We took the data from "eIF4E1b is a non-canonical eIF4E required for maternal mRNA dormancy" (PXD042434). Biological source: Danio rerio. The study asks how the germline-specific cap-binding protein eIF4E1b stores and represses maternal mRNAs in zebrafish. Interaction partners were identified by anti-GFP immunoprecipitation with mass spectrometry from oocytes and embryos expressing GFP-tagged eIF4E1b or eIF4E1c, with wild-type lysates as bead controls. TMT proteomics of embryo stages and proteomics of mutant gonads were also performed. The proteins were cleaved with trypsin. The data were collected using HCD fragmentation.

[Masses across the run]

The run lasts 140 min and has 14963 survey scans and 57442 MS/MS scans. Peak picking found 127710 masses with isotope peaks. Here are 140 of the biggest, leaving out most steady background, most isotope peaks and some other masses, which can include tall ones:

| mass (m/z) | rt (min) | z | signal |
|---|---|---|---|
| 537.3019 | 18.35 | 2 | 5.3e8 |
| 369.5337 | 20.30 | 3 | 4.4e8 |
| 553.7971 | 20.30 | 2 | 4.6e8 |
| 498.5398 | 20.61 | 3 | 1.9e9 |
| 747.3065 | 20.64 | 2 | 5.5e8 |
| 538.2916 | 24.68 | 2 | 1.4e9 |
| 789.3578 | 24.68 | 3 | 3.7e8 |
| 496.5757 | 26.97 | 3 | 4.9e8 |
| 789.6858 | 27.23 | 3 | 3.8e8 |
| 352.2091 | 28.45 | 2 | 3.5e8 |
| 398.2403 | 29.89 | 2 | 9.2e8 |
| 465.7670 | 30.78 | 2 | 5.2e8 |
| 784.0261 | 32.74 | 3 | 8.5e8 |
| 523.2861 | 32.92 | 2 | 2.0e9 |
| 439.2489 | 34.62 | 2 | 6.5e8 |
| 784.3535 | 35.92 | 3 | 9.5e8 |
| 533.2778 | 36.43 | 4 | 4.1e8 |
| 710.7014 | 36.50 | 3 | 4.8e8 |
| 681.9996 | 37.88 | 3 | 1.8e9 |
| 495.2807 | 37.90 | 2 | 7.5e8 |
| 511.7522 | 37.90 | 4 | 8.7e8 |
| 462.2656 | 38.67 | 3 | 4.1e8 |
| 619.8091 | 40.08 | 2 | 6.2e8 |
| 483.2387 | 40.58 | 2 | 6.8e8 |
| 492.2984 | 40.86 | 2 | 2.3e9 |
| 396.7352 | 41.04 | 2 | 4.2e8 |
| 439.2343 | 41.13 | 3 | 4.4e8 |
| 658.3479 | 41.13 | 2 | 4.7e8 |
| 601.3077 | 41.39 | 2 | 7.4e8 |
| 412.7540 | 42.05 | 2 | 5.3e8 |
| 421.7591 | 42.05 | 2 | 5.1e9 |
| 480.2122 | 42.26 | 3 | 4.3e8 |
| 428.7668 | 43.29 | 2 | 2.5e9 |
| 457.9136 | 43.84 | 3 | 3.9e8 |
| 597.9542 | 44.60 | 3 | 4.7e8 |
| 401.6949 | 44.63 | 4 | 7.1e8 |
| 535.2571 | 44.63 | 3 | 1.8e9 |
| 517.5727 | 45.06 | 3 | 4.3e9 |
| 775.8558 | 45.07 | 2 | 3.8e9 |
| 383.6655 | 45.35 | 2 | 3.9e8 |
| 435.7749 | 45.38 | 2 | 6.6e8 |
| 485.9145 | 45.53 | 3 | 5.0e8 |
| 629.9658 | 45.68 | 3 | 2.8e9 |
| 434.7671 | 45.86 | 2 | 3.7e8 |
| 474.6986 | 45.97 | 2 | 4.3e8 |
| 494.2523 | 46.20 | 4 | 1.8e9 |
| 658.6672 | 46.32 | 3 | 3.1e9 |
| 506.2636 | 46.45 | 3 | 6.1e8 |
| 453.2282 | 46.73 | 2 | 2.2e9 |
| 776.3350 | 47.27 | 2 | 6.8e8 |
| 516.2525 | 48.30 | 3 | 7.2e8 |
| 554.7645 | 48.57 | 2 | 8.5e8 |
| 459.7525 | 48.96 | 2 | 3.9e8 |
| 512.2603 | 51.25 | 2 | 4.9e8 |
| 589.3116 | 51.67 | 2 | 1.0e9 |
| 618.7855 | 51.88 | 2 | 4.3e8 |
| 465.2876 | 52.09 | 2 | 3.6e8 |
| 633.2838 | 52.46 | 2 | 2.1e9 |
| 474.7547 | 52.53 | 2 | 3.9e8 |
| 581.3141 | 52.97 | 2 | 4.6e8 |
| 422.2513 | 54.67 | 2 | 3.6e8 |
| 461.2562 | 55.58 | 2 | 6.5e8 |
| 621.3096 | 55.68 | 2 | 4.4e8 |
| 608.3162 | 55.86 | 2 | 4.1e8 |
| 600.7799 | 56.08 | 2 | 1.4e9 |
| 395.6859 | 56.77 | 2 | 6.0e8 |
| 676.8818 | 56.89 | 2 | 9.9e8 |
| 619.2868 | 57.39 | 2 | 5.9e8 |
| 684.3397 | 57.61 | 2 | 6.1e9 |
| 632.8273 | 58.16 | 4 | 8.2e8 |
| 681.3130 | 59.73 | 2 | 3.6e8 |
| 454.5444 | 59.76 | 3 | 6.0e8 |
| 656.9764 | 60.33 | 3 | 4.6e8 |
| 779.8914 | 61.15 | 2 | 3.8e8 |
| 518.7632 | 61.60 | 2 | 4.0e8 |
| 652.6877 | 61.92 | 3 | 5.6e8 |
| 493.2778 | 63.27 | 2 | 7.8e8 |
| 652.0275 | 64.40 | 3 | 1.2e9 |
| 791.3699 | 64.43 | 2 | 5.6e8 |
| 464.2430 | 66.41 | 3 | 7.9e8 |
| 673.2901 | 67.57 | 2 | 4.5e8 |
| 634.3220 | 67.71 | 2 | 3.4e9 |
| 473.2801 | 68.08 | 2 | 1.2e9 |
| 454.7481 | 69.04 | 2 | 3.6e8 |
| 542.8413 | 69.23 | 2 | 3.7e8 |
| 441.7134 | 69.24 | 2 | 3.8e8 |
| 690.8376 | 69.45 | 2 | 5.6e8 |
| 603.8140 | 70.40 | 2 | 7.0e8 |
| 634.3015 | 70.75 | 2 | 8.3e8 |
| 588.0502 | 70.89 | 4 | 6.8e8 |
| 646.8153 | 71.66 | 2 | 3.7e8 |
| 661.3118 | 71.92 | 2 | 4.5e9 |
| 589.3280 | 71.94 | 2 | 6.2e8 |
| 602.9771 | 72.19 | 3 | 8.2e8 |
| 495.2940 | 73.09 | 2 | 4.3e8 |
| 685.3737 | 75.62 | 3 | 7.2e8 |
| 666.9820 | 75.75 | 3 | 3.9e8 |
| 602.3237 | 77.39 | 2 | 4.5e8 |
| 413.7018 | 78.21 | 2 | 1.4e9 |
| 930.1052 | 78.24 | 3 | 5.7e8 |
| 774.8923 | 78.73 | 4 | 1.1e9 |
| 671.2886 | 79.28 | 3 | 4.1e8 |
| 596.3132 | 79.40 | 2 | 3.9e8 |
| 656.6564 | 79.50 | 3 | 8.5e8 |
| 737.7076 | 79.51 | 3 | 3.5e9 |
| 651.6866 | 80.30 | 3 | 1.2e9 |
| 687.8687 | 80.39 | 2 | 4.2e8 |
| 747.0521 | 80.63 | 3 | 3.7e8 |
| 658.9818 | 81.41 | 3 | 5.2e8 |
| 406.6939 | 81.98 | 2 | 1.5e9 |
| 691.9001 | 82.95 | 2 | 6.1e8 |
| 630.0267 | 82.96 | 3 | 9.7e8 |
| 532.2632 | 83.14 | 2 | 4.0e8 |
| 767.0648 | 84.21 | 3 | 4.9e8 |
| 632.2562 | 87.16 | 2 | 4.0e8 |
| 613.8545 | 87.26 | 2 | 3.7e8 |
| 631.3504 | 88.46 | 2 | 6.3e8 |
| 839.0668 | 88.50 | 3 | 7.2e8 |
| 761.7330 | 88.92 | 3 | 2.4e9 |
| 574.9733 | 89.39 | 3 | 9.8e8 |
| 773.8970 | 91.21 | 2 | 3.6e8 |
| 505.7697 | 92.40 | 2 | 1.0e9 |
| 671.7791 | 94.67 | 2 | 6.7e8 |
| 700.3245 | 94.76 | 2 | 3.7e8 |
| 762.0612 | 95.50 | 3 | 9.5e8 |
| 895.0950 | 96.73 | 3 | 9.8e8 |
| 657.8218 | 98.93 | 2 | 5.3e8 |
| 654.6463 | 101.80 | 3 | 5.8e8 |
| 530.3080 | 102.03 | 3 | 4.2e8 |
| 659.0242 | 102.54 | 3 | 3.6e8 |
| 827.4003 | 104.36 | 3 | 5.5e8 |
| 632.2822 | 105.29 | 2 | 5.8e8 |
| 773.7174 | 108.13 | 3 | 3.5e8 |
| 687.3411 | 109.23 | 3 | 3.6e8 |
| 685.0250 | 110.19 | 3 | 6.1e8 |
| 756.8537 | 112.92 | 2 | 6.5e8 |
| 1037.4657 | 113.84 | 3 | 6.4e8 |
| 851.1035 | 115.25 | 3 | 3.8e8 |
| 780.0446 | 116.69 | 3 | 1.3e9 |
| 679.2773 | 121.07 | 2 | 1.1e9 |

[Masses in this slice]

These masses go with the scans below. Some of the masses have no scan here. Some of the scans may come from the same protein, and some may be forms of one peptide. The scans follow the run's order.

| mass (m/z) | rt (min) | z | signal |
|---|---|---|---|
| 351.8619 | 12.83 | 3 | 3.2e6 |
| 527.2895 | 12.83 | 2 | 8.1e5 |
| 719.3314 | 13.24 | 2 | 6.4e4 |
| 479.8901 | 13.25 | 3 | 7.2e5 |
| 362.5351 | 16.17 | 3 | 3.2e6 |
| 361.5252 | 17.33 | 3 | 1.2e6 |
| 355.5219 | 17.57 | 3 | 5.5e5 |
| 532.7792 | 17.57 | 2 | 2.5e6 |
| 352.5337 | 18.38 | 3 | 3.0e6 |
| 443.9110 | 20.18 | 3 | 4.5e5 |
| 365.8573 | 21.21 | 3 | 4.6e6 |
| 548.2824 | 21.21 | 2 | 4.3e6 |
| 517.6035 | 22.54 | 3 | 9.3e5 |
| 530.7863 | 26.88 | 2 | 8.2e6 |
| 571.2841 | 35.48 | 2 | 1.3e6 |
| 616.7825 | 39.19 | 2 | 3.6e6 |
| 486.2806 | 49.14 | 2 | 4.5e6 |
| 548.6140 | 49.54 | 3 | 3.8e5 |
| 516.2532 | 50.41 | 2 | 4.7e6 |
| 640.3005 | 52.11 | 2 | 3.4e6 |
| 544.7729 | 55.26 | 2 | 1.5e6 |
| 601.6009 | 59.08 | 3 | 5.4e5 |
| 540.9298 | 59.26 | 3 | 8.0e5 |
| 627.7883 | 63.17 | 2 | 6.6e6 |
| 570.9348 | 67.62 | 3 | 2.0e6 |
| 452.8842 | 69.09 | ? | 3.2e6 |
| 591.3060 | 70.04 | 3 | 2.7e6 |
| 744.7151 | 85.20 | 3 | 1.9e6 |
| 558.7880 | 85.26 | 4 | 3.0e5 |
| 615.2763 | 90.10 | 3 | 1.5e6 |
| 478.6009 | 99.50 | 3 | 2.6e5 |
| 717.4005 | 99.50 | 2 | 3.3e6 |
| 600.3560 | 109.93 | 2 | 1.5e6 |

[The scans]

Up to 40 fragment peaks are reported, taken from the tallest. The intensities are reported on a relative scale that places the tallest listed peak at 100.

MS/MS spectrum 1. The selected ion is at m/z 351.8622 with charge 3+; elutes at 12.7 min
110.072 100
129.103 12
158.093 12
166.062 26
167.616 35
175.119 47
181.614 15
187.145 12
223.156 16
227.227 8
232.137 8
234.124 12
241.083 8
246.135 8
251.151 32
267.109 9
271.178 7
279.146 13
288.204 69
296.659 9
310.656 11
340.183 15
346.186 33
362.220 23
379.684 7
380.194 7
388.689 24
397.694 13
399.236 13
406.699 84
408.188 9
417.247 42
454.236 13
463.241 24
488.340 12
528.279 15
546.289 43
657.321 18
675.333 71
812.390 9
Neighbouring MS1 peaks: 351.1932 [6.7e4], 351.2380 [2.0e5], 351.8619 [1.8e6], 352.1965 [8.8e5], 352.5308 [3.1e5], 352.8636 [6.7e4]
Peak annotations: y1 +R 175.12; y2 +I 288.20; y3 +E 417.25; y4 +E 546.29; y5 +E 675.33; y6 +H 812.39; y6^2+ 406.70; y7^2+ +I 463.24; y1-NH3 158.09; y2-NH3 271.18; y3-H2O 399.24; y4-H2O 528.28; y5-H2O 657.32; y6-H2O^2+ 397.69; y7-H2O^2+ 454.24; b3-NH3 362.22; b3-NH3^2+ 181.61; b4-NH3^2+ 246.14; b5-NH3^2+ 310.66; p-NH3^3+ 346.19; IH-CO internal 223.16; IH internal 251.15; HE internal 267.11; IHE internal 380.19; Imm-H 110.07
Match: KIHEEEIR (firm)
Protein: Desmin b (desmb, Q05AI8)

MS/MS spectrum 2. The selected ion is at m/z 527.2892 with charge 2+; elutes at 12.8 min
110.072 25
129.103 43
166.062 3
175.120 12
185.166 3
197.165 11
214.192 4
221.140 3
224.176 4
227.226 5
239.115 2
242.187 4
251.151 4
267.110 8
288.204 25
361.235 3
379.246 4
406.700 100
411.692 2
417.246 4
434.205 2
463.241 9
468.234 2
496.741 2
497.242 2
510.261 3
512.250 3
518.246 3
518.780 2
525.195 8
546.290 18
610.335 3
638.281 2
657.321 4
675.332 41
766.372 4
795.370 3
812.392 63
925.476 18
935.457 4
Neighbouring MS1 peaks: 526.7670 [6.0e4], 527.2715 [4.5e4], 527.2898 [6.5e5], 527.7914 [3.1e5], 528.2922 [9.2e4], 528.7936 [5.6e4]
Same neutral mass as scan 1, at another charge and at about the same time. Shared peaks include scan 1's y1, y2, y3, y4, y5, y6, y6^2+ and y7^2+.
Peak annotations: y1 +R 175.12; y2 +I 288.20; y3 +E 417.25; y4 +E 546.29; y5 +E 675.33; y6 +H 812.39; y6^2+ 406.70; y7 +I 925.48; y7^2+ 463.24; b2 +KI 242.19; b3 +H 379.25; b6 +EEE 766.37; y5-H2O 657.32; y6-NH3 795.37; b2-H2O 224.18; b3-H2O 361.24; a2 214.19; p-NH3^2+ 518.78; HE-CO internal 239.12; IH internal 251.15; HE internal 267.11; HEEE internal 525.20; Imm-H 110.07
Match: KIHEEEIR (firm)
Protein: Desmin b (desmb, Q05AI8)

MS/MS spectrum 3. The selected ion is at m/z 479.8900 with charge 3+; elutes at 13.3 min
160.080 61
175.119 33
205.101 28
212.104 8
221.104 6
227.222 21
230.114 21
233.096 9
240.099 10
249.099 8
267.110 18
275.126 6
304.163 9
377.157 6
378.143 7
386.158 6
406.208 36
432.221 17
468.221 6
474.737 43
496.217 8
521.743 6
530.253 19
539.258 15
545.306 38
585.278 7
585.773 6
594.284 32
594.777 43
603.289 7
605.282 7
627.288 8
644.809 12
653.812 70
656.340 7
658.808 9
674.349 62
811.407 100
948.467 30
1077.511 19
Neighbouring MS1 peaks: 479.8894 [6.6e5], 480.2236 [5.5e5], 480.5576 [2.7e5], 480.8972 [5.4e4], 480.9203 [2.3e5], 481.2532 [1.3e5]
Peak annotations: y1 +R 175.12; y2 +E 304.16; y3 +Q 432.22; y4 +L 545.31; y5 +E 674.35; y6 +H 811.41; y6^2+ 406.21; y7 +H 948.47; y7^2+ 474.74; y8 +E 1077.51; y8^2+ 539.26; y9^2+ +Q 603.29; y10^2+ +T 653.81; b2 +MT 233.10; y5-H2O 656.34; y8-H2O^2+ 530.25; y9-H2O^2+ 594.28; y9-NH3^2+ 594.78; y10-H2O^2+ 644.81; a2 205.10; TQ-H2O internal 212.10; TQ internal 230.11; EH-H2O internal 249.10; EH internal 267.11; HH internal 275.13; TQEH internal 496.22
Match: MTQEHHELQER (firm)
Protein: Cingulin-like 1 (cgnl1, F1R1I5)

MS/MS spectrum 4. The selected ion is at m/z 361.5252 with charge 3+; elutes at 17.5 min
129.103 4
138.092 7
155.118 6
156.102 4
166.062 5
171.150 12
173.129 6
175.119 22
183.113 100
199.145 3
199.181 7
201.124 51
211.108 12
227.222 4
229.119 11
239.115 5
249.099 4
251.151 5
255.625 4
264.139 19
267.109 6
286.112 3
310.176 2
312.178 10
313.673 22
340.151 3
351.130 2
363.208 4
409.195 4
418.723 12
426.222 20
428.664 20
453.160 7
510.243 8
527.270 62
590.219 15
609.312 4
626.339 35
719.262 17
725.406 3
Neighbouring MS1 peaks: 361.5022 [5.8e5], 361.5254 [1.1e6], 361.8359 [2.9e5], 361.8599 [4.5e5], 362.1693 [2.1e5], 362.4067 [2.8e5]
Peak annotations: y1 +R 175.12; y2 +H 312.18; y3 +N 426.22; y4 +T 527.27; y4^2+ 264.14; y5 +V 626.34; y5^2+ 313.67; y6 +V 725.41; y6^2+ 363.21; b2 +EV 229.12; y3-NH3 409.20; y4-NH3 510.24; y4-NH3^2+ 255.63; y5-NH3 609.31; y7-H2O^2+ 418.72; b2-H2O 211.11; b3-H2O 340.15; a2 201.12; VV-CO internal 171.15; VV internal 199.15
Match: EVEVVTNHR (firm)
Protein: Desmin b (desmb, Q05AI8)

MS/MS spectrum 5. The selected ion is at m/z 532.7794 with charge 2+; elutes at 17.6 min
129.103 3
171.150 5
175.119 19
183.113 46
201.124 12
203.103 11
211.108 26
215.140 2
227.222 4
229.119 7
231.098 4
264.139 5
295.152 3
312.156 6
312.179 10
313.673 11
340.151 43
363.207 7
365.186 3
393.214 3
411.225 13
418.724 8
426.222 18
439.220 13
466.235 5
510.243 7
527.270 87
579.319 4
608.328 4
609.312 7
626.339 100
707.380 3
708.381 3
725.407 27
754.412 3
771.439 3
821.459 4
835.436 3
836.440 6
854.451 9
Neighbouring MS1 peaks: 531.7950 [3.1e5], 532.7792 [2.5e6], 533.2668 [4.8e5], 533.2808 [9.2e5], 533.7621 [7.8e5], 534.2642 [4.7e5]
Against scan 4, the neutral mass is about 18.01 Da lighter. Shared peaks include that scan's y2, y3, y4, y4^2+, y5, y5^2+, y6 and y6^2+.
Peak annotations: y1 +R 175.12; y2 +H 312.18; y3 +N 426.22; y4 +T 527.27; y4^2+ 264.14; y5 +V 626.34; y5^2+ 313.67; y6 +V 725.41; y6^2+ 363.21; y7 +E[Dehydrated] 836.44; y7^2+ 418.72; b2 +EV 229.12; b3 +E[Dehydrated] 340.15; b4 +V 439.22; y2-NH3 295.15; y4-NH3 510.24; y5-H2O 608.33; y5-NH3 609.31; y6-NH3 708.38; b2-H2O 211.11; a2 201.12; a3 312.16; a4 411.23
Match: EVE[Dehydrated]VVTNHR (good)
Protein: Desmin b (desmb, Q05AI8)

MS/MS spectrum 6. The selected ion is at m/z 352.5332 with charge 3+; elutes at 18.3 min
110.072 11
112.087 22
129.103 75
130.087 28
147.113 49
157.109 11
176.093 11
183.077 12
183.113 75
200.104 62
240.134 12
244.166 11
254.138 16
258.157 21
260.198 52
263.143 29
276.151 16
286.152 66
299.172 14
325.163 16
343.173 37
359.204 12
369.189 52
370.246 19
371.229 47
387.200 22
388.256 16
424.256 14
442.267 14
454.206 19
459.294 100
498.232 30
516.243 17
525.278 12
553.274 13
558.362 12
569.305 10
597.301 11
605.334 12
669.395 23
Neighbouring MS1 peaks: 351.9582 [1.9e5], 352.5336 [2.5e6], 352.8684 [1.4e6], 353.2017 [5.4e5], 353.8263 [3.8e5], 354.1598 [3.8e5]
Peak annotations: -
Match: unassigned

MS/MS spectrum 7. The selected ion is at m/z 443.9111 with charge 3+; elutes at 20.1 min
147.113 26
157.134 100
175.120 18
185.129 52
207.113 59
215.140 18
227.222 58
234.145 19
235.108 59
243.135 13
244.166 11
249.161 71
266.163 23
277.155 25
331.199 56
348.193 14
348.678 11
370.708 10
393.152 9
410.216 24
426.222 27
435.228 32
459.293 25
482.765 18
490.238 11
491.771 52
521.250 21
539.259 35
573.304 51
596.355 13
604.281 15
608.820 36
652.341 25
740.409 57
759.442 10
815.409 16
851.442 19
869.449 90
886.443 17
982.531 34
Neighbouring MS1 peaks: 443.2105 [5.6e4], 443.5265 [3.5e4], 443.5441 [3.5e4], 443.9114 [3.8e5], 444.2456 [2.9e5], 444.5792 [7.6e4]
Peak annotations: y1 +K 147.11; y2 +S 234.15; y3 +P 331.20; y4 +K 459.29; y5 +H 596.36; y7 +GS 740.41; y7^2+ 370.71; y8 +E 869.45; y8^2+ 435.23; y9 +L 982.53; y9^2+ 491.77; y10^2+ +Y 573.30; y11^2+ +A 608.82; b2 +IA 185.13; b3 +Y 348.19; y8-H2O 851.44; y8-H2O^2+ 426.22; y9-H2O^2+ 482.77; a2 157.13; AY-CO internal 207.11; LE-CO internal 215.14; AY internal 235.11; LE internal 243.14; YL-CO internal 249.16; HK internal 266.16; YL internal 277.16; GSHK internal 410.22
Match: IAYLEGSHKPSK (firm)
Protein: Cingulin-like 1 (cgnl1, F1R1I5)

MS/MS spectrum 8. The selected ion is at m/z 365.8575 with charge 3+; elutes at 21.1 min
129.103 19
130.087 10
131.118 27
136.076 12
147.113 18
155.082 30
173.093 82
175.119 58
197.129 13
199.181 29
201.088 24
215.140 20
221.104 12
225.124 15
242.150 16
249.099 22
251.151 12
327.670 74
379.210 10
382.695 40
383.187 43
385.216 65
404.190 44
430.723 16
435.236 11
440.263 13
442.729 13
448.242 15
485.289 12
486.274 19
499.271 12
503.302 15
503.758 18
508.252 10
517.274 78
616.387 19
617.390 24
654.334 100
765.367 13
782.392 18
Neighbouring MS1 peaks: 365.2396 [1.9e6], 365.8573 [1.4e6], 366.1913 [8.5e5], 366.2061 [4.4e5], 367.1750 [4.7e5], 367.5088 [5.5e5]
Peak annotations: y1 +R 175.12; y3 +ND 404.19; y4 +L 517.27; y5 +H 654.33; y5^2+ 327.67; y6 +Q 782.39; y7^2+ +L 448.24; b2 +AE 201.09; y6-NH3 765.37; y6-H2O^2+ 382.70; y6-NH3^2+ 383.19; y8-H2O^2+ 503.76; a2 173.09; LQ internal 242.15; HL internal 251.15; LQH internal 379.21; ELQH internal 508.25
Match: AELQHLNDR (firm)
Protein: Desmin b (desmb, Q05AI8)

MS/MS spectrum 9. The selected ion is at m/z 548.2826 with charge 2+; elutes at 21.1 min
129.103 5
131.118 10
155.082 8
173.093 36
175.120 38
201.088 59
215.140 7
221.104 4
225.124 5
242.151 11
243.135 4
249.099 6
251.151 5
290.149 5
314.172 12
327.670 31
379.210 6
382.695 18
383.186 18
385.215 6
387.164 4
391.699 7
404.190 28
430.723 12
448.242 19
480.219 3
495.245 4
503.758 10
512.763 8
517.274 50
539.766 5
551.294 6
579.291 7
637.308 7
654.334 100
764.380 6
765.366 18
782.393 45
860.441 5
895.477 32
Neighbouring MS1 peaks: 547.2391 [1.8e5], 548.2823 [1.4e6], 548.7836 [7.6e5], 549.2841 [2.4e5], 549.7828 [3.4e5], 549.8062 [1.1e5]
Same neutral mass as scan 8, at another charge and at about the same time. Shared peaks include that scan's b2, y1, y3, y4, y5, y5^2+, y6 and y7^2+.
Peak annotations: y1 +R 175.12; y2 +D 290.15; y3 +N 404.19; y4 +L 517.27; y5 +H 654.33; y5^2+ 327.67; y6 +Q 782.39; y6^2+ 391.70; y7 +L 895.48; y7^2+ 448.24; y8^2+ +E 512.76; b2 +AE 201.09; b3 +L 314.17; b5 +QH 579.29; y3-NH3 387.16; y5-NH3 637.31; y6-H2O 764.38; y6-NH3 765.37; y6-H2O^2+ 382.70; y6-NH3^2+ 383.19; y8-H2O^2+ 503.76; a2 173.09; a5 551.29; p-NH3^2+ 539.77; EL-CO internal 215.14; EL-H2O internal 225.12; LQ internal 242.15; EL internal 243.14; HL internal 251.15; LQH internal 379.21; HLND internal 480.22
Match: AELQHLNDR (firm)
Protein: Desmin b (desmb, Q05AI8)

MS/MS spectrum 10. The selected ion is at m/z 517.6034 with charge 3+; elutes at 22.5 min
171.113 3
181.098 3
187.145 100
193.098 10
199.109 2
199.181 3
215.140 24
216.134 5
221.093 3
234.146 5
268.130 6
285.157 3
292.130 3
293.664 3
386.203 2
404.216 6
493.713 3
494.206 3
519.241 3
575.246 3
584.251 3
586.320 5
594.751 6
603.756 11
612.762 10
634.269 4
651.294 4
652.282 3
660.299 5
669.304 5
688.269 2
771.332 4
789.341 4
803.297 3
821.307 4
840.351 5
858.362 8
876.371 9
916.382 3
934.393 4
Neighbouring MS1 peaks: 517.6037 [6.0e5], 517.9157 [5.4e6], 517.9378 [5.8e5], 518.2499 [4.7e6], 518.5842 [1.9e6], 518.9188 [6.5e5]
Peak annotations: y5 586.32; y5^2+ 293.66
Match: NPENRPSVAPVENK (tentative)
Protein: Cingulin-like 1 (cgnl1, F1R1I5), if the peptide is right

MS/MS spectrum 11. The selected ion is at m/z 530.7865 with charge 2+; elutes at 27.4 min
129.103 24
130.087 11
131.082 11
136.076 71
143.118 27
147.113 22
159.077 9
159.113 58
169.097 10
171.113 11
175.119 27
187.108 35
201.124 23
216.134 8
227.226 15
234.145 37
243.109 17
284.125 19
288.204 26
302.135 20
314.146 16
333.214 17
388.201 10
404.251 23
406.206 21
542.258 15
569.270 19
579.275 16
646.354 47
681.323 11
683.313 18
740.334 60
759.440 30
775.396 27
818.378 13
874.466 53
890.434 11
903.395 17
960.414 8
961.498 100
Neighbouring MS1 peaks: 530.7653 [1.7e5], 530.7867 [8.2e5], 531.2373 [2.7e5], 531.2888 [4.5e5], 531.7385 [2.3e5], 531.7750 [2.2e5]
Peak annotations: y1 +K 147.11; y2 +S 234.15; y3 +V 333.21; y4 +A 404.25; y6 +NQ 646.35; y7 +L 759.44; y8 +D 874.47; y9 +S 961.50; b2 +VS 187.11; b3 +D 302.14; y1-H2O 129.10; y1-NH3 130.09; y2-H2O 216.13; b2-H2O 169.10; b3-H2O 284.13; a2 159.11; AV-CO internal 143.12; AV internal 171.11; NQ internal 243.11; NQA internal 314.15
Match: VSDLNQAVSK (firm)
Protein: Desmin b (desmb, Q05AI8)

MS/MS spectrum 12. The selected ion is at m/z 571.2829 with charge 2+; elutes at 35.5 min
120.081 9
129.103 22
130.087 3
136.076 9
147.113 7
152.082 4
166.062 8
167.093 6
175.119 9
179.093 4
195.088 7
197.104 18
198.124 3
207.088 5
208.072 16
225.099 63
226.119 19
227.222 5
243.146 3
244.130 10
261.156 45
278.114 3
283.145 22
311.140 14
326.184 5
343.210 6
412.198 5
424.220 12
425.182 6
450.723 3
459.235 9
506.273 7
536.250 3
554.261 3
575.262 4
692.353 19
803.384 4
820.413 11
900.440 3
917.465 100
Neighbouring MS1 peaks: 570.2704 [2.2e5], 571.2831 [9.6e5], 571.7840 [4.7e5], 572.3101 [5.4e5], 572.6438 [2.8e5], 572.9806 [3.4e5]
Peak annotations: y1 +R 175.12; y3 +PA 343.21; y4 +Y 506.27; y5 +W 692.35; y6 +Q 820.41; y7 +P 917.47; y7^2+ 459.24; b2 +SH 225.10; y3-NH3 326.18; y6-NH3 803.38; y7-NH3 900.44; y7-NH3^2+ 450.72; b2-H2O 207.09; a2 197.10; PQ-CO internal 198.12; PQ internal 226.12; PQW internal 412.20; PQWY internal 575.26; Imm-Y 136.08
Match: SHPQWYPAR (firm)
Protein: Very-long-chain enoyl-CoA reductase (tecrb, Q7T390)

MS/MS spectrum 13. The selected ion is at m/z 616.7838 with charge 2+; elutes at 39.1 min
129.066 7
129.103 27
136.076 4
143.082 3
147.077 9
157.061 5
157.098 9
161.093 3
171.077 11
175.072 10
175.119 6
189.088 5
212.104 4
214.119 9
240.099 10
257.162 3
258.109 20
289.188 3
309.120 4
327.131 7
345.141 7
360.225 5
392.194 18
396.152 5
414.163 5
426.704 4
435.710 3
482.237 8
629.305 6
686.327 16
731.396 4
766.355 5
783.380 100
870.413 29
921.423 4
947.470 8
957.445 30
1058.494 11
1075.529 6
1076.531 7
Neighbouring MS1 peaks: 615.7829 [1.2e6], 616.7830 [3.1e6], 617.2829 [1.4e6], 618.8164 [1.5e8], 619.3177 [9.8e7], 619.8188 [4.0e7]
Peak annotations: y1 +R 175.12; y4 +SGY 482.24; y5 +F 629.31; y6 +G 686.33; y7 +P 783.38; y7^2+ 392.19; y8 +S 870.41; y8^2+ 435.71; y9 +S 957.45; y10 +T 1058.49; b2 +SS 175.07; y7-NH3 766.36; y8-H2O^2+ 426.70; b2-H2O 157.06; b3-H2O 258.11; b4-H2O 345.14; a2 147.08; ST-CO internal 161.09; ST-H2O internal 171.08; ST internal 189.09; Imm-Y 136.08
Match: SSTSSPGFSGYR (firm)
Protein: Desmin b (desmb, Q05AI8)
Probable co-eluting peptide: GVGASEEEIAAAK [z=2] - b2 157.10; b3 214.12; y3 289.19; y4 360.23; y7 731.40; y9 947.47; y11 1075.53

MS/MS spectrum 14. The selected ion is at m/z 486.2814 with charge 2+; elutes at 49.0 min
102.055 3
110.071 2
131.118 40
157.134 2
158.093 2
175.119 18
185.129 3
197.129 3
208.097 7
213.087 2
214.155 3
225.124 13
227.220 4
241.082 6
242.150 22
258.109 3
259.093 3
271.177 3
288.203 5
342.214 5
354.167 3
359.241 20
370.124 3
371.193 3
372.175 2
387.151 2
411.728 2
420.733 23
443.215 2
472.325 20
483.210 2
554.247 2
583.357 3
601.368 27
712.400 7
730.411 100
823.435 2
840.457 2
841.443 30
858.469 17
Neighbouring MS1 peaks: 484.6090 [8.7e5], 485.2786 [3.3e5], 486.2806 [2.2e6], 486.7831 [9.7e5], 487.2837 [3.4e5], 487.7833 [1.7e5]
Peak annotations: y1 +R 175.12; y2 +L 288.20; y3 +A 359.24; y4 +I 472.33; y5 +E 601.37; y6 +E 730.41; y7 +Q 858.47; b2 +LQ 242.15; b3 +E 371.19; y1-NH3 158.09; y2-NH3 271.18; y3-NH3 342.21; y5-H2O 583.36; y6-H2O 712.40; y7-H2O 840.46; y7-NH3 841.44; y7-H2O^2+ 420.73; b2-NH3 225.12; b3-NH3 354.17; b4-NH3 483.21; a2 214.16; IA-CO internal 157.13; IA internal 185.13; EE-H2O internal 241.08; QE internal 258.11; EE internal 259.09; EEI internal 372.18; QEE internal 387.15; EEIA internal 443.22; Imm-E 102.06
Match: LQEEIALR (firm)
Protein: Desmin b (desmb, Q05AI8)

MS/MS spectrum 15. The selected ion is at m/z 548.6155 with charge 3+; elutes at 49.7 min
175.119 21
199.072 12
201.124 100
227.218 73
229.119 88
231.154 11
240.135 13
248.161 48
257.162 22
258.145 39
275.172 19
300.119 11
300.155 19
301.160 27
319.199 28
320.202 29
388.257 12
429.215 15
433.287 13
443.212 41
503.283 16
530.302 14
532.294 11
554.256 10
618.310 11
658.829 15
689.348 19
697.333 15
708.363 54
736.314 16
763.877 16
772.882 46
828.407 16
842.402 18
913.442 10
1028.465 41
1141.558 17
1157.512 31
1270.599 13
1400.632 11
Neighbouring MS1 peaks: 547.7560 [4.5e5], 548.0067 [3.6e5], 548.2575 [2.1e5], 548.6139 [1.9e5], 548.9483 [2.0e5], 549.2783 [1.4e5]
Peak annotations: y2 +QK 275.17; y3 +L 388.26; y4 +D 503.28; y5 +D 618.31; y6 +A 689.35; y11^2+ 658.83; y12^2+ +V 708.36; y13^2+ +E 772.88; b2 +VE 229.12; b7 842.40; b10 +LAD 1141.56; y2-H2O 257.16; y2-NH3 258.15; y13-H2O^2+ 763.88; a2 201.12; LAD internal 300.16
Match: VEVERDNLADDLQK (firm)
Protein: Desmin b (desmb, Q05AI8)

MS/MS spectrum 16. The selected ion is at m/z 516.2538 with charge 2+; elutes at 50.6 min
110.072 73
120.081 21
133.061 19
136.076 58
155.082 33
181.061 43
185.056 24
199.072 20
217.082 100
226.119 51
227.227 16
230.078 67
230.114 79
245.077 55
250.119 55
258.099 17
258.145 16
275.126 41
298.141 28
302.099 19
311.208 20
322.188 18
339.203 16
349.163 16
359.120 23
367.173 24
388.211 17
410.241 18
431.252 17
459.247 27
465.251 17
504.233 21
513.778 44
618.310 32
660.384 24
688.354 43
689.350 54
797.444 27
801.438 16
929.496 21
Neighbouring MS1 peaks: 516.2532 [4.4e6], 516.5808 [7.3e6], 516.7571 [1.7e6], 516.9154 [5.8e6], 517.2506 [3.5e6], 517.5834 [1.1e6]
Peak annotations: y5 618.31; y6 +A 689.35; b2 +DN 230.08; y2-NH3 258.15
Match: DNLADDLQK (good)
Protein: Desmin b (desmb, Q05AI8)

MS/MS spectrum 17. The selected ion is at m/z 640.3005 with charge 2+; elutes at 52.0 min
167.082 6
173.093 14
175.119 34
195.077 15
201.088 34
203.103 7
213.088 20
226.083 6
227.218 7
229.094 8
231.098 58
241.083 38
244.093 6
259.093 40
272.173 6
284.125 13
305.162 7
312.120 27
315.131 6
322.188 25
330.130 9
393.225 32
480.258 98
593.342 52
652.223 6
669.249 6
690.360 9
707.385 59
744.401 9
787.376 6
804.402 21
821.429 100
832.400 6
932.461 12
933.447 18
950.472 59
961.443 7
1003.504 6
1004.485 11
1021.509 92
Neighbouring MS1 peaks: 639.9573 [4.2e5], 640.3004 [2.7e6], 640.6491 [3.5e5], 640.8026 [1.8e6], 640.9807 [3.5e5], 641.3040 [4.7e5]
Peak annotations: y1 +R 175.12; y2 +F 322.19; y3 +A 393.23; y4 +S 480.26; y5 +L 593.34; y6 +N 707.39; y7 +N 821.43; y8 +E 950.47; y9 +A 1021.51; b2 +EE 259.09; b3 +A 330.13; y2-NH3 305.16; y6-NH3 690.36; y7-NH3 804.40; y8-H2O 932.46; y8-NH3 933.45; y9-H2O 1003.50; y9-NH3 1004.49; b2-H2O 241.08; b3-H2O 312.12; b6-H2O 669.25; a2 231.10; EA-CO internal 173.09; EA internal 201.09; EN-H2O internal 226.08; NN internal 229.09; EN internal 244.09; AEN internal 315.13
Match: EEAENNLSAFR (firm)
Protein: Desmin b (desmb, Q05AI8)

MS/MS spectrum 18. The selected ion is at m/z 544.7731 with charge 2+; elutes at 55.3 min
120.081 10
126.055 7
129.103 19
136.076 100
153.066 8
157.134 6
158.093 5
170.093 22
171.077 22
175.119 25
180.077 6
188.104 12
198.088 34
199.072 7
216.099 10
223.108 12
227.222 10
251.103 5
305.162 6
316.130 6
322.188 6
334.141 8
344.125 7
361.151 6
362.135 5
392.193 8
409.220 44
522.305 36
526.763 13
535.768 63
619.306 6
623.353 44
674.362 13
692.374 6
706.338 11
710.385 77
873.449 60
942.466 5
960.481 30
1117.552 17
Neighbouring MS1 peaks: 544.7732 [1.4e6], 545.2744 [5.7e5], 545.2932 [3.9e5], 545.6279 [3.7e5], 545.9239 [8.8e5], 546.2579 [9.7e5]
Peak annotations: y1 +R 175.12; y2 +F 322.19; y3 +S 409.22; y4 +I 522.31; y5 +T 623.35; y6 +S 710.39; y7 +Y 873.45; y8 +S 960.48; b2 +QS 216.10; y1-NH3 158.09; y2-NH3 305.16; y3-NH3 392.19; y6-H2O 692.37; y8-H2O 942.47; b2-H2O 198.09; b2-NH3 199.07; b3-H2O 361.15; b3-NH3 362.14; a2 188.10; p-H2O^2+ 535.77; SY-CO internal 223.11; SY internal 251.10; Imm-F 120.08; Imm-Y 136.08
Match: QSYSTISFR (firm)
Protein: Desmin b (desmb, Q05AI8)

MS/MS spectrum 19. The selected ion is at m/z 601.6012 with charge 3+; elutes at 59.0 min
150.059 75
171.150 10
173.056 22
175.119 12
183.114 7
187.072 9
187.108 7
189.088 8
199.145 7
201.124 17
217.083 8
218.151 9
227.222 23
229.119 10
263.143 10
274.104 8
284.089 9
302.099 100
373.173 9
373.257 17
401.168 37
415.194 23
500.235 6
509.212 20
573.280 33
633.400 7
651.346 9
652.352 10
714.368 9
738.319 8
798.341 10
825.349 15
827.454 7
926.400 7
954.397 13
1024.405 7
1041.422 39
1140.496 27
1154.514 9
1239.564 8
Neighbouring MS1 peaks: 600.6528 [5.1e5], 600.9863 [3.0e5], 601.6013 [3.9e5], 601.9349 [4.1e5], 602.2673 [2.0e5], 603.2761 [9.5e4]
Peak annotations: y1 +M 150.06; y2 +L 263.14; b2 +DG 173.06; b3 +E 302.10; b4 +V 401.17; b5 +V 500.24; b3-H2O 284.09; a3 274.10; a4 373.17; HQQD internal 509.21
Match: DGEVVSESTQHQQDLM (good)
Protein: Desmin b (desmb, Q05AI8)

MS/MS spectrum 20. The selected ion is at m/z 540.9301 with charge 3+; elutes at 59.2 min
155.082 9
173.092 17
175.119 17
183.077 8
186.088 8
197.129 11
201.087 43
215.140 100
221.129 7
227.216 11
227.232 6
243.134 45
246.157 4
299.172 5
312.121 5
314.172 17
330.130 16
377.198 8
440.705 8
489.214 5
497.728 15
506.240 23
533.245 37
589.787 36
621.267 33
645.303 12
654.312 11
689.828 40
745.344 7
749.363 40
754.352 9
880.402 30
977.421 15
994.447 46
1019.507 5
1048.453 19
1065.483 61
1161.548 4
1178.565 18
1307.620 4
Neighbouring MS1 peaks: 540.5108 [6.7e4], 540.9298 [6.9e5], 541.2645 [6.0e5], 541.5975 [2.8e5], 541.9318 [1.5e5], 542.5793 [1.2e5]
Peak annotations: y1 +R 175.12; y2 +A 246.16; y3 +M 377.20; y4 +E 506.24; y5 +D 621.27; y6 +K 749.36; y7 +M 880.40; y7^2+ 440.71; y8 +N 994.45; y8^2+ 497.73; y9 +A 1065.48; y9^2+ 533.25; y10 +I 1178.57; y10^2+ 589.79; y11 +E 1307.62; y11^2+ 654.31; y12^2+ +A 689.83; y13^2+ +E 754.35; b2 +LE 243.13; b3 +A 314.17; y4-NH3 489.21; y8-NH3 977.42; y9-NH3 1048.45; y10-NH3 1161.55; y11-H2O^2+ 645.30; y13-H2O^2+ 745.34; a2 215.14; EA-CO internal 173.09; EA-H2O internal 183.08; AN internal 186.09; EA internal 201.09; IAN internal 299.17; EAE-H2O internal 312.12; EAE internal 330.13
Match: LEAEIANMKDEMAR (firm)
Protein: Desmin b (desmb, Q05AI8)

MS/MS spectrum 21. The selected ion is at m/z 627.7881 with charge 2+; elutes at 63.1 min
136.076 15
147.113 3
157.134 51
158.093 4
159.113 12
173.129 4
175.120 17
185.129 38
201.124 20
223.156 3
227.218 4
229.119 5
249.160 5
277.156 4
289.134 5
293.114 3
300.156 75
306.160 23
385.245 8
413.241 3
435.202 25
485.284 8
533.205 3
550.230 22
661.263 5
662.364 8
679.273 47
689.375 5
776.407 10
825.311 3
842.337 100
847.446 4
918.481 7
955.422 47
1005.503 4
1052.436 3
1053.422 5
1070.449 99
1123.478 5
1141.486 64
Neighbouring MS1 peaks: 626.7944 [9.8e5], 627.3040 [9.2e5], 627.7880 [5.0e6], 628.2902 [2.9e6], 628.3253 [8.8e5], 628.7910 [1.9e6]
Peak annotations: y1 +R 175.12; y2 +M 306.16; y3 +E 435.20; y4 +D 550.23; y5 +E 679.27; y6 +Y 842.34; y7 +L 955.42; y8 +D 1070.45; y9 +A 1141.49; b2 +IA 185.13; b3 +D 300.16; b4 +L 413.24; y1-NH3 158.09; y2-NH3 289.13; y4-NH3 533.21; y5-H2O 661.26; y6-NH3 825.31; y8-H2O 1052.44; y8-NH3 1053.42; y9-H2O 1123.48; a2 157.13; a4 385.25; DL-CO internal 201.12; DL internal 229.12; LY-CO internal 249.16; LY internal 277.16; YE internal 293.11; Imm-Y 136.08
Match: IADLYEDEMR (firm)
Protein: Desmin b (desmb, Q05AI8)

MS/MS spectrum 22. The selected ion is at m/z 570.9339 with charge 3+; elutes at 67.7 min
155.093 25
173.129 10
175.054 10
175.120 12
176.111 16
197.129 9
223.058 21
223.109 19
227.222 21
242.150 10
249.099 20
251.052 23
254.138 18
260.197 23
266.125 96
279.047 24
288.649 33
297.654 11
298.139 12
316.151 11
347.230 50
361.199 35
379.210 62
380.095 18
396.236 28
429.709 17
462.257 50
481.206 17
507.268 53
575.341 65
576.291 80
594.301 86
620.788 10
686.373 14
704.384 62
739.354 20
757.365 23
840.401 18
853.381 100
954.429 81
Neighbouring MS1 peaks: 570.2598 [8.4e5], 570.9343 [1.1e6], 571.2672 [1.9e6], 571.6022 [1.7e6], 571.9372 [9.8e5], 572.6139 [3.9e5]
Peak annotations: y2 +LK 260.20; y3 +S 347.23; y4 +D 462.26; y5 +I 575.34; y6 +E 704.38; y7 +C[+45.9877] 853.38; y8 +T 954.43; b2 +HQ 266.13; b3 +I 379.21; b4 +Q 507.27; b4^2+ 254.14; b5 +S 594.30; b5^2+ 297.65; b6 +Y 757.37; b7^2+ +T 429.71; y6-H2O 686.37; b2-NH3 249.10; b3-H2O 361.20; b5-H2O 576.29; b5-H2O^2+ 288.65; b6-H2O 739.35; b7-H2O 840.40; TC[+45.9877]-CO internal 223.06; QI internal 242.15; TC[+45.9877] internal 251.05; C[+45.9877]E internal 279.05; IDS-H2O internal 298.14; IDS internal 316.15; TC[+45.9877]E internal 380.10
Match: HQIQSYTC[+45.9877]EIDSLK (fair) / HQLQSYTC[+45.9877]EIDSLK (speculative)
Mass alone cannot separate the I and L versions.
Protein: Desmin b (desmb, Q05AI8)

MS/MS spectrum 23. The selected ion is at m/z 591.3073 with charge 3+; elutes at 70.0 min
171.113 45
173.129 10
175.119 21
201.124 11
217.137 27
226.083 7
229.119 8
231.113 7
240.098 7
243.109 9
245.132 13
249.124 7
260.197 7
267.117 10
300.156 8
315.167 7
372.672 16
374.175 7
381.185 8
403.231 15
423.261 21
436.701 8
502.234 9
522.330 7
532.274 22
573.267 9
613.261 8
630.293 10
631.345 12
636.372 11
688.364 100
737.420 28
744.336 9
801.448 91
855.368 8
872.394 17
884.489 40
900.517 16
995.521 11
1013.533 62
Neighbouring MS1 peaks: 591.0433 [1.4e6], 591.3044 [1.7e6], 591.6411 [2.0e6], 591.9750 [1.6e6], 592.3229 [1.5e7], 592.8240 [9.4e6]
Peak annotations: y1 +R 175.12; y3 +VE 403.23; y4 +E 532.27; y5 +V 631.35; y6 +G 688.36; y7 +L 801.45; y8 +V 900.52; b2 +ML 245.13; b3 +E 374.18; b4 +Q 502.23; b5 +Q 630.29; b6 +N 744.34; b7 +Q 872.39; b5-NH3 613.26; b7-NH3 855.37; a2 217.14; LG internal 171.11; VE-CO internal 201.12; VE internal 229.12; QN internal 243.11
Match: MLEQQNQVLGVEVER (firm)
Protein: Desmin b (desmb, Q05AI8)

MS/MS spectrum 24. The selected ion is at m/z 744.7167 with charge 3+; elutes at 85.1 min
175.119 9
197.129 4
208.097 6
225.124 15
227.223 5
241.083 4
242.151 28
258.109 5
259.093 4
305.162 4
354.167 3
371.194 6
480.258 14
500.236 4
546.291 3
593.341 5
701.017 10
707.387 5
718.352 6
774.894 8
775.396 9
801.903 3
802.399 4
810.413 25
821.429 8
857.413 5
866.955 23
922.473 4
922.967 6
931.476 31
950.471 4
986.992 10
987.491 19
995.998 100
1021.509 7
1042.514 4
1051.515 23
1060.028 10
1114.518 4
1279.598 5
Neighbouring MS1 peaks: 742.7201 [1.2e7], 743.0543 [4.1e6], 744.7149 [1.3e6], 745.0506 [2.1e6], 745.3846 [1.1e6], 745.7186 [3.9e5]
Compared with scan 17, this peptide measures about 952.54 Da heavier. The peaks in common include that scan's y1, y4, y5, y6, y7, y8 and y9.
Peak annotations: y1 +R 175.12; y4 +SAF 480.26; y5 +L 593.34; y6 +N 707.39; y7 +N 821.43; y8 +E 950.47; y9 +A 1021.51; y11 +EE 1279.60; y12^2+ +R 718.35; y13^2+ +L 774.89; y14^2+ +A 810.41; y15^2+ +I 866.96; y16^2+ +E 931.48; y17^2+ +E 996.00; y18^2+ +Q 1060.03; b2 +LQ 242.15; b3 +E 371.19; b4 +E 500.24; y2-NH3 305.16; y14-NH3^2+ 801.90; y16-H2O^2+ 922.47; y16-NH3^2+ 922.97; y17-H2O^2+ 986.99; y17-NH3^2+ 987.49; y18-NH3^2+ 1051.52; b2-NH3 225.12; b3-NH3 354.17; EE-H2O internal 241.08; QE internal 258.11; EE internal 259.09; y13^2+ 13C 775.40; y14-NH3^2+ 13C 802.40
Match: LQEEIALREEAENNLSAFR (firm)
Protein: Desmin b (desmb, Q05AI8)

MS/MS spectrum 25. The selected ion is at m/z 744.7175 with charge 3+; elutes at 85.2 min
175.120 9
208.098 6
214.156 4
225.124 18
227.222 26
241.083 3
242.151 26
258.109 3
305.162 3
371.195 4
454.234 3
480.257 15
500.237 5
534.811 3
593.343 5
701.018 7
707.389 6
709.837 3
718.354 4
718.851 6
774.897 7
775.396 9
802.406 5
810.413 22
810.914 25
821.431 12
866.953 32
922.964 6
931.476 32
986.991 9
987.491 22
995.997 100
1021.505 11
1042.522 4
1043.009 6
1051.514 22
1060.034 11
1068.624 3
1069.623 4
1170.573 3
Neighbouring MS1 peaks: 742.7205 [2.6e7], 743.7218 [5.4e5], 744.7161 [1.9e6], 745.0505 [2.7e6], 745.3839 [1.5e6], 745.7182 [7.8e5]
Same precursor as scan 24 and at about the same time. Recurring here: scan 24's y9, y12^2+, y13^2+, y14^2+, y15^2+, y16^2+, y17^2+ and y18^2+.
Peak annotations: y1 +R 175.12; y4 +SAF 480.26; y5 +L 593.34; y6 +N 707.39; y7 +N 821.43; y9 +AE 1021.51; y12^2+ +REE 718.35; y13^2+ +L 774.90; y14^2+ +A 810.41; y15^2+ +I 866.95; y16^2+ +E 931.48; y17^2+ +E 996.00; y18^2+ +Q 1060.03; b2 +LQ 242.15; b3 +E 371.20; b4 +E 500.24; y2-NH3 305.16; y12-NH3^2+ 709.84; y16-NH3^2+ 922.96; y17-H2O^2+ 986.99; y17-NH3^2+ 987.49; y18-NH3^2+ 1051.51; b2-NH3 225.12; a2 214.16; QE internal 258.11; y12^2+ 13C 718.85; y13^2+ 13C 775.40; y14^2+ 13C 810.91
Match: LQEEIALREEAENNLSAFR (firm)
Protein: Desmin b (desmb, Q05AI8)

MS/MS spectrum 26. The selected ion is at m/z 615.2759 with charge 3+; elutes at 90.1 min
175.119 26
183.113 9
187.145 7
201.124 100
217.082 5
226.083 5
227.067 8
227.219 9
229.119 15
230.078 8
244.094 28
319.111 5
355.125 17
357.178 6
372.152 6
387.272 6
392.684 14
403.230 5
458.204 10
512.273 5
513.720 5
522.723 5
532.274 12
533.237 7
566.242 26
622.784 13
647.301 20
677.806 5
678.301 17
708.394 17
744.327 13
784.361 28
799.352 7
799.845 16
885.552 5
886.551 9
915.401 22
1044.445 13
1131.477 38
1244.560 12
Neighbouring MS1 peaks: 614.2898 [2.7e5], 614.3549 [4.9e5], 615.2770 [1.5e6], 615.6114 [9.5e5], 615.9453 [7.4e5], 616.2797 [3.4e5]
Peak annotations: y1 +R 175.12; y3 +LD 403.23; y4 +E 532.27; y5 +D 647.30; y6 +H 784.36; y6^2+ 392.68; y7 +M 915.40; y7^2+ 458.20; y8 +E 1044.45; y8^2+ 522.72; y9 +S 1131.48; y9^2+ 566.24; y10 +L 1244.56; y10^2+ 622.78; y12^2+ +DQ 744.33; b2 +DL 229.12; b3 +Q 357.18; y8-H2O^2+ 513.72; y11-H2O^2+ 677.81; y11-NH3^2+ 678.30; y13-H2O^2+ 799.35; y13-NH3^2+ 799.85; a2 201.12; SE internal 217.08; QD internal 244.09; QDQ internal 372.15
Match: DLQDQLSEMHDELDR (firm)
Protein: Cingulin-like 1 (cgnl1, F1R1I5)

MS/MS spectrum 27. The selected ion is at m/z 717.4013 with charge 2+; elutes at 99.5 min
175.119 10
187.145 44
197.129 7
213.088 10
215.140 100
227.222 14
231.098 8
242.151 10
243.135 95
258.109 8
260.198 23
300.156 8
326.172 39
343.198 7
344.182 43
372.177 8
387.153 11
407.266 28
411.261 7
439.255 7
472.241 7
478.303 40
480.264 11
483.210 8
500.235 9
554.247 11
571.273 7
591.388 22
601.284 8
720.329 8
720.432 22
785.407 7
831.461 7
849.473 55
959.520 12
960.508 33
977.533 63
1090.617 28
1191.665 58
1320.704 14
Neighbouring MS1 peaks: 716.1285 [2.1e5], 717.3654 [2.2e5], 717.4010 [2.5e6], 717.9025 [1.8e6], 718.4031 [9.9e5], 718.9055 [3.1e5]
Peak annotations: y2 +LK 260.20; y3 +F 407.27; y4 +A 478.30; y5 +I 591.39; y6 +E 720.43; y7 +E 849.47; y8 +Q 977.53; y9 +L 1090.62; y10 +T 1191.67; y11 +E 1320.70; b2 +IE 243.14; b3 +T 344.18; y7-H2O 831.46; y8-H2O 959.52; y8-NH3 960.51; y8-H2O^2+ 480.26; b3-H2O 326.17; b4-H2O 439.26; a2 215.14; ET-H2O internal 213.09; ET internal 231.10; LQ internal 242.15; QE internal 258.11; TLQ internal 343.20; EEI internal 372.18; QEE internal 387.15; ETLQ internal 472.24; LQEE internal 500.24
Match: IETLQEEIAFLK (firm)
Protein: Desmin b (desmb, Q05AI8)

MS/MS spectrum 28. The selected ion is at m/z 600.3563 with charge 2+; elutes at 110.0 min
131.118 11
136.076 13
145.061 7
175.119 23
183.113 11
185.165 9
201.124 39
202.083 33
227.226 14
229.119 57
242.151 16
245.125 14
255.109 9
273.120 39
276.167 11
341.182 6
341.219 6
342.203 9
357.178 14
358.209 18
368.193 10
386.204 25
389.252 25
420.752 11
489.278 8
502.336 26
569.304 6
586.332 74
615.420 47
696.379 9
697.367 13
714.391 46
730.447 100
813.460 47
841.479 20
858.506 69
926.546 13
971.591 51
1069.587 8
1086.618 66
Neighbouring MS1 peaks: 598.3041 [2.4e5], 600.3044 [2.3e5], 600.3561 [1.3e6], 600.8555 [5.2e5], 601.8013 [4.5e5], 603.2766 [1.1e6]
Peak annotations: y1 +R 175.12; y2 +T 276.17; y3 +L 389.25; y4 +L 502.34; y5 +L 615.42; y6 +D 730.45; y7 +Q 858.51; y8 +L 971.59; y9 +D 1086.62; b2 +ID 229.12; b3 +L 342.20; y7-NH3 841.48; y7-H2O^2+ 420.75; y9-NH3 1069.59; a2 201.12; LQ internal 242.15; DLQ internal 357.18
Match: IDLQDLLLTR (firm)
Protein: Cingulin-like 1 (cgnl1, F1R1I5)

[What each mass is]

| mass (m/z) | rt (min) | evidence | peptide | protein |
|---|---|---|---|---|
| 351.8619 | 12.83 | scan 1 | KIHEEEIR | desmb |
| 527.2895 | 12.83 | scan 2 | KIHEEEIR | desmb |
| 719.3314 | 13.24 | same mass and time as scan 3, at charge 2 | MTQEHHELQER | cgnl1 |
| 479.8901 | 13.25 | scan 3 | MTQEHHELQER | cgnl1 |
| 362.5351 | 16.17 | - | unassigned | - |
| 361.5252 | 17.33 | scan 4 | EVEVVTNHR | desmb |
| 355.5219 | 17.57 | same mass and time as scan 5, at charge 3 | EVE[Dehydrated]VVTNHR | desmb |
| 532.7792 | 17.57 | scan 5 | EVE[Dehydrated]VVTNHR | desmb |
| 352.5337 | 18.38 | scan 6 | unassigned | - |
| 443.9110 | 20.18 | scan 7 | IAYLEGSHKPSK | cgnl1 |
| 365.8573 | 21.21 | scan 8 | AELQHLNDR | desmb |
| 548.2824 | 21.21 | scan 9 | AELQHLNDR | desmb |
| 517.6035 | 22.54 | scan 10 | NPENRPSVAPVENK (only a guess) | cgnl1, if the peptide is right |
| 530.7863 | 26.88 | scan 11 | VSDLNQAVSK | desmb |
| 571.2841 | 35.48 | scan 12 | SHPQWYPAR | tecrb |
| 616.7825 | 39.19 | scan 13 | SSTSSPGFSGYR | desmb |
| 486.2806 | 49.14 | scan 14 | LQEEIALR | desmb |
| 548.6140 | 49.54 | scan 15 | VEVERDNLADDLQK | desmb |
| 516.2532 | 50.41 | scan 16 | DNLADDLQK | desmb |
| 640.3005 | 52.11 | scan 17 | EEAENNLSAFR | desmb |
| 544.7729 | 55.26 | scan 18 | QSYSTISFR | desmb |
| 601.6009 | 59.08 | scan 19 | DGEVVSESTQHQQDLM | desmb |
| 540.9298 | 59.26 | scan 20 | LEAEIANMKDEMAR | desmb |
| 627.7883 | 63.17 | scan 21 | IADLYEDEMR | desmb |
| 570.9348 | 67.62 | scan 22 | HQIQSYTC[+45.9877]EIDSLK (I or L uncertain) | desmb |
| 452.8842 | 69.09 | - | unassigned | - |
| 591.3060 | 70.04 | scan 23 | MLEQQNQVLGVEVER | desmb |
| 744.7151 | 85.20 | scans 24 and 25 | LQEEIALREEAENNLSAFR | desmb |
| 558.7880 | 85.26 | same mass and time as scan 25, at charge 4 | LQEEIALREEAENNLSAFR | desmb |
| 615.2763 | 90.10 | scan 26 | DLQDQLSEMHDELDR | cgnl1 |
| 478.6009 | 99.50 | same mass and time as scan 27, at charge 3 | IETLQEEIAFLK | desmb |
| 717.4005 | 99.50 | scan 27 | IETLQEEIAFLK | desmb |
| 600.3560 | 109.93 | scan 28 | IDLQDLLLTR | cgnl1 |

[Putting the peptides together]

- Scans 1, 2, 4, 5, 8, 9, 11, 13, 14, 15, 16, 17, 18, 19, 20, 21, 22, 23, 24, 25 and 27: 17 peptides of Desmin b (desmb, Q05AI8). These scans cover residues 56-67, 112-120, 130-144, 153-162, 167-175, 178-191, 196-214, 231-250, 302-311, 328-341, 372-385, 423-431 and 459-474 of its 474 residues.
- Scans 3, 7, 26 and 28: 4 peptides of Cingulin-like 1 (cgnl1, F1R1I5). These scans cover residues 701-715, 738-747, 912-922 and 1133-1144 of its 1307 residues. Scan 10 may belong here too.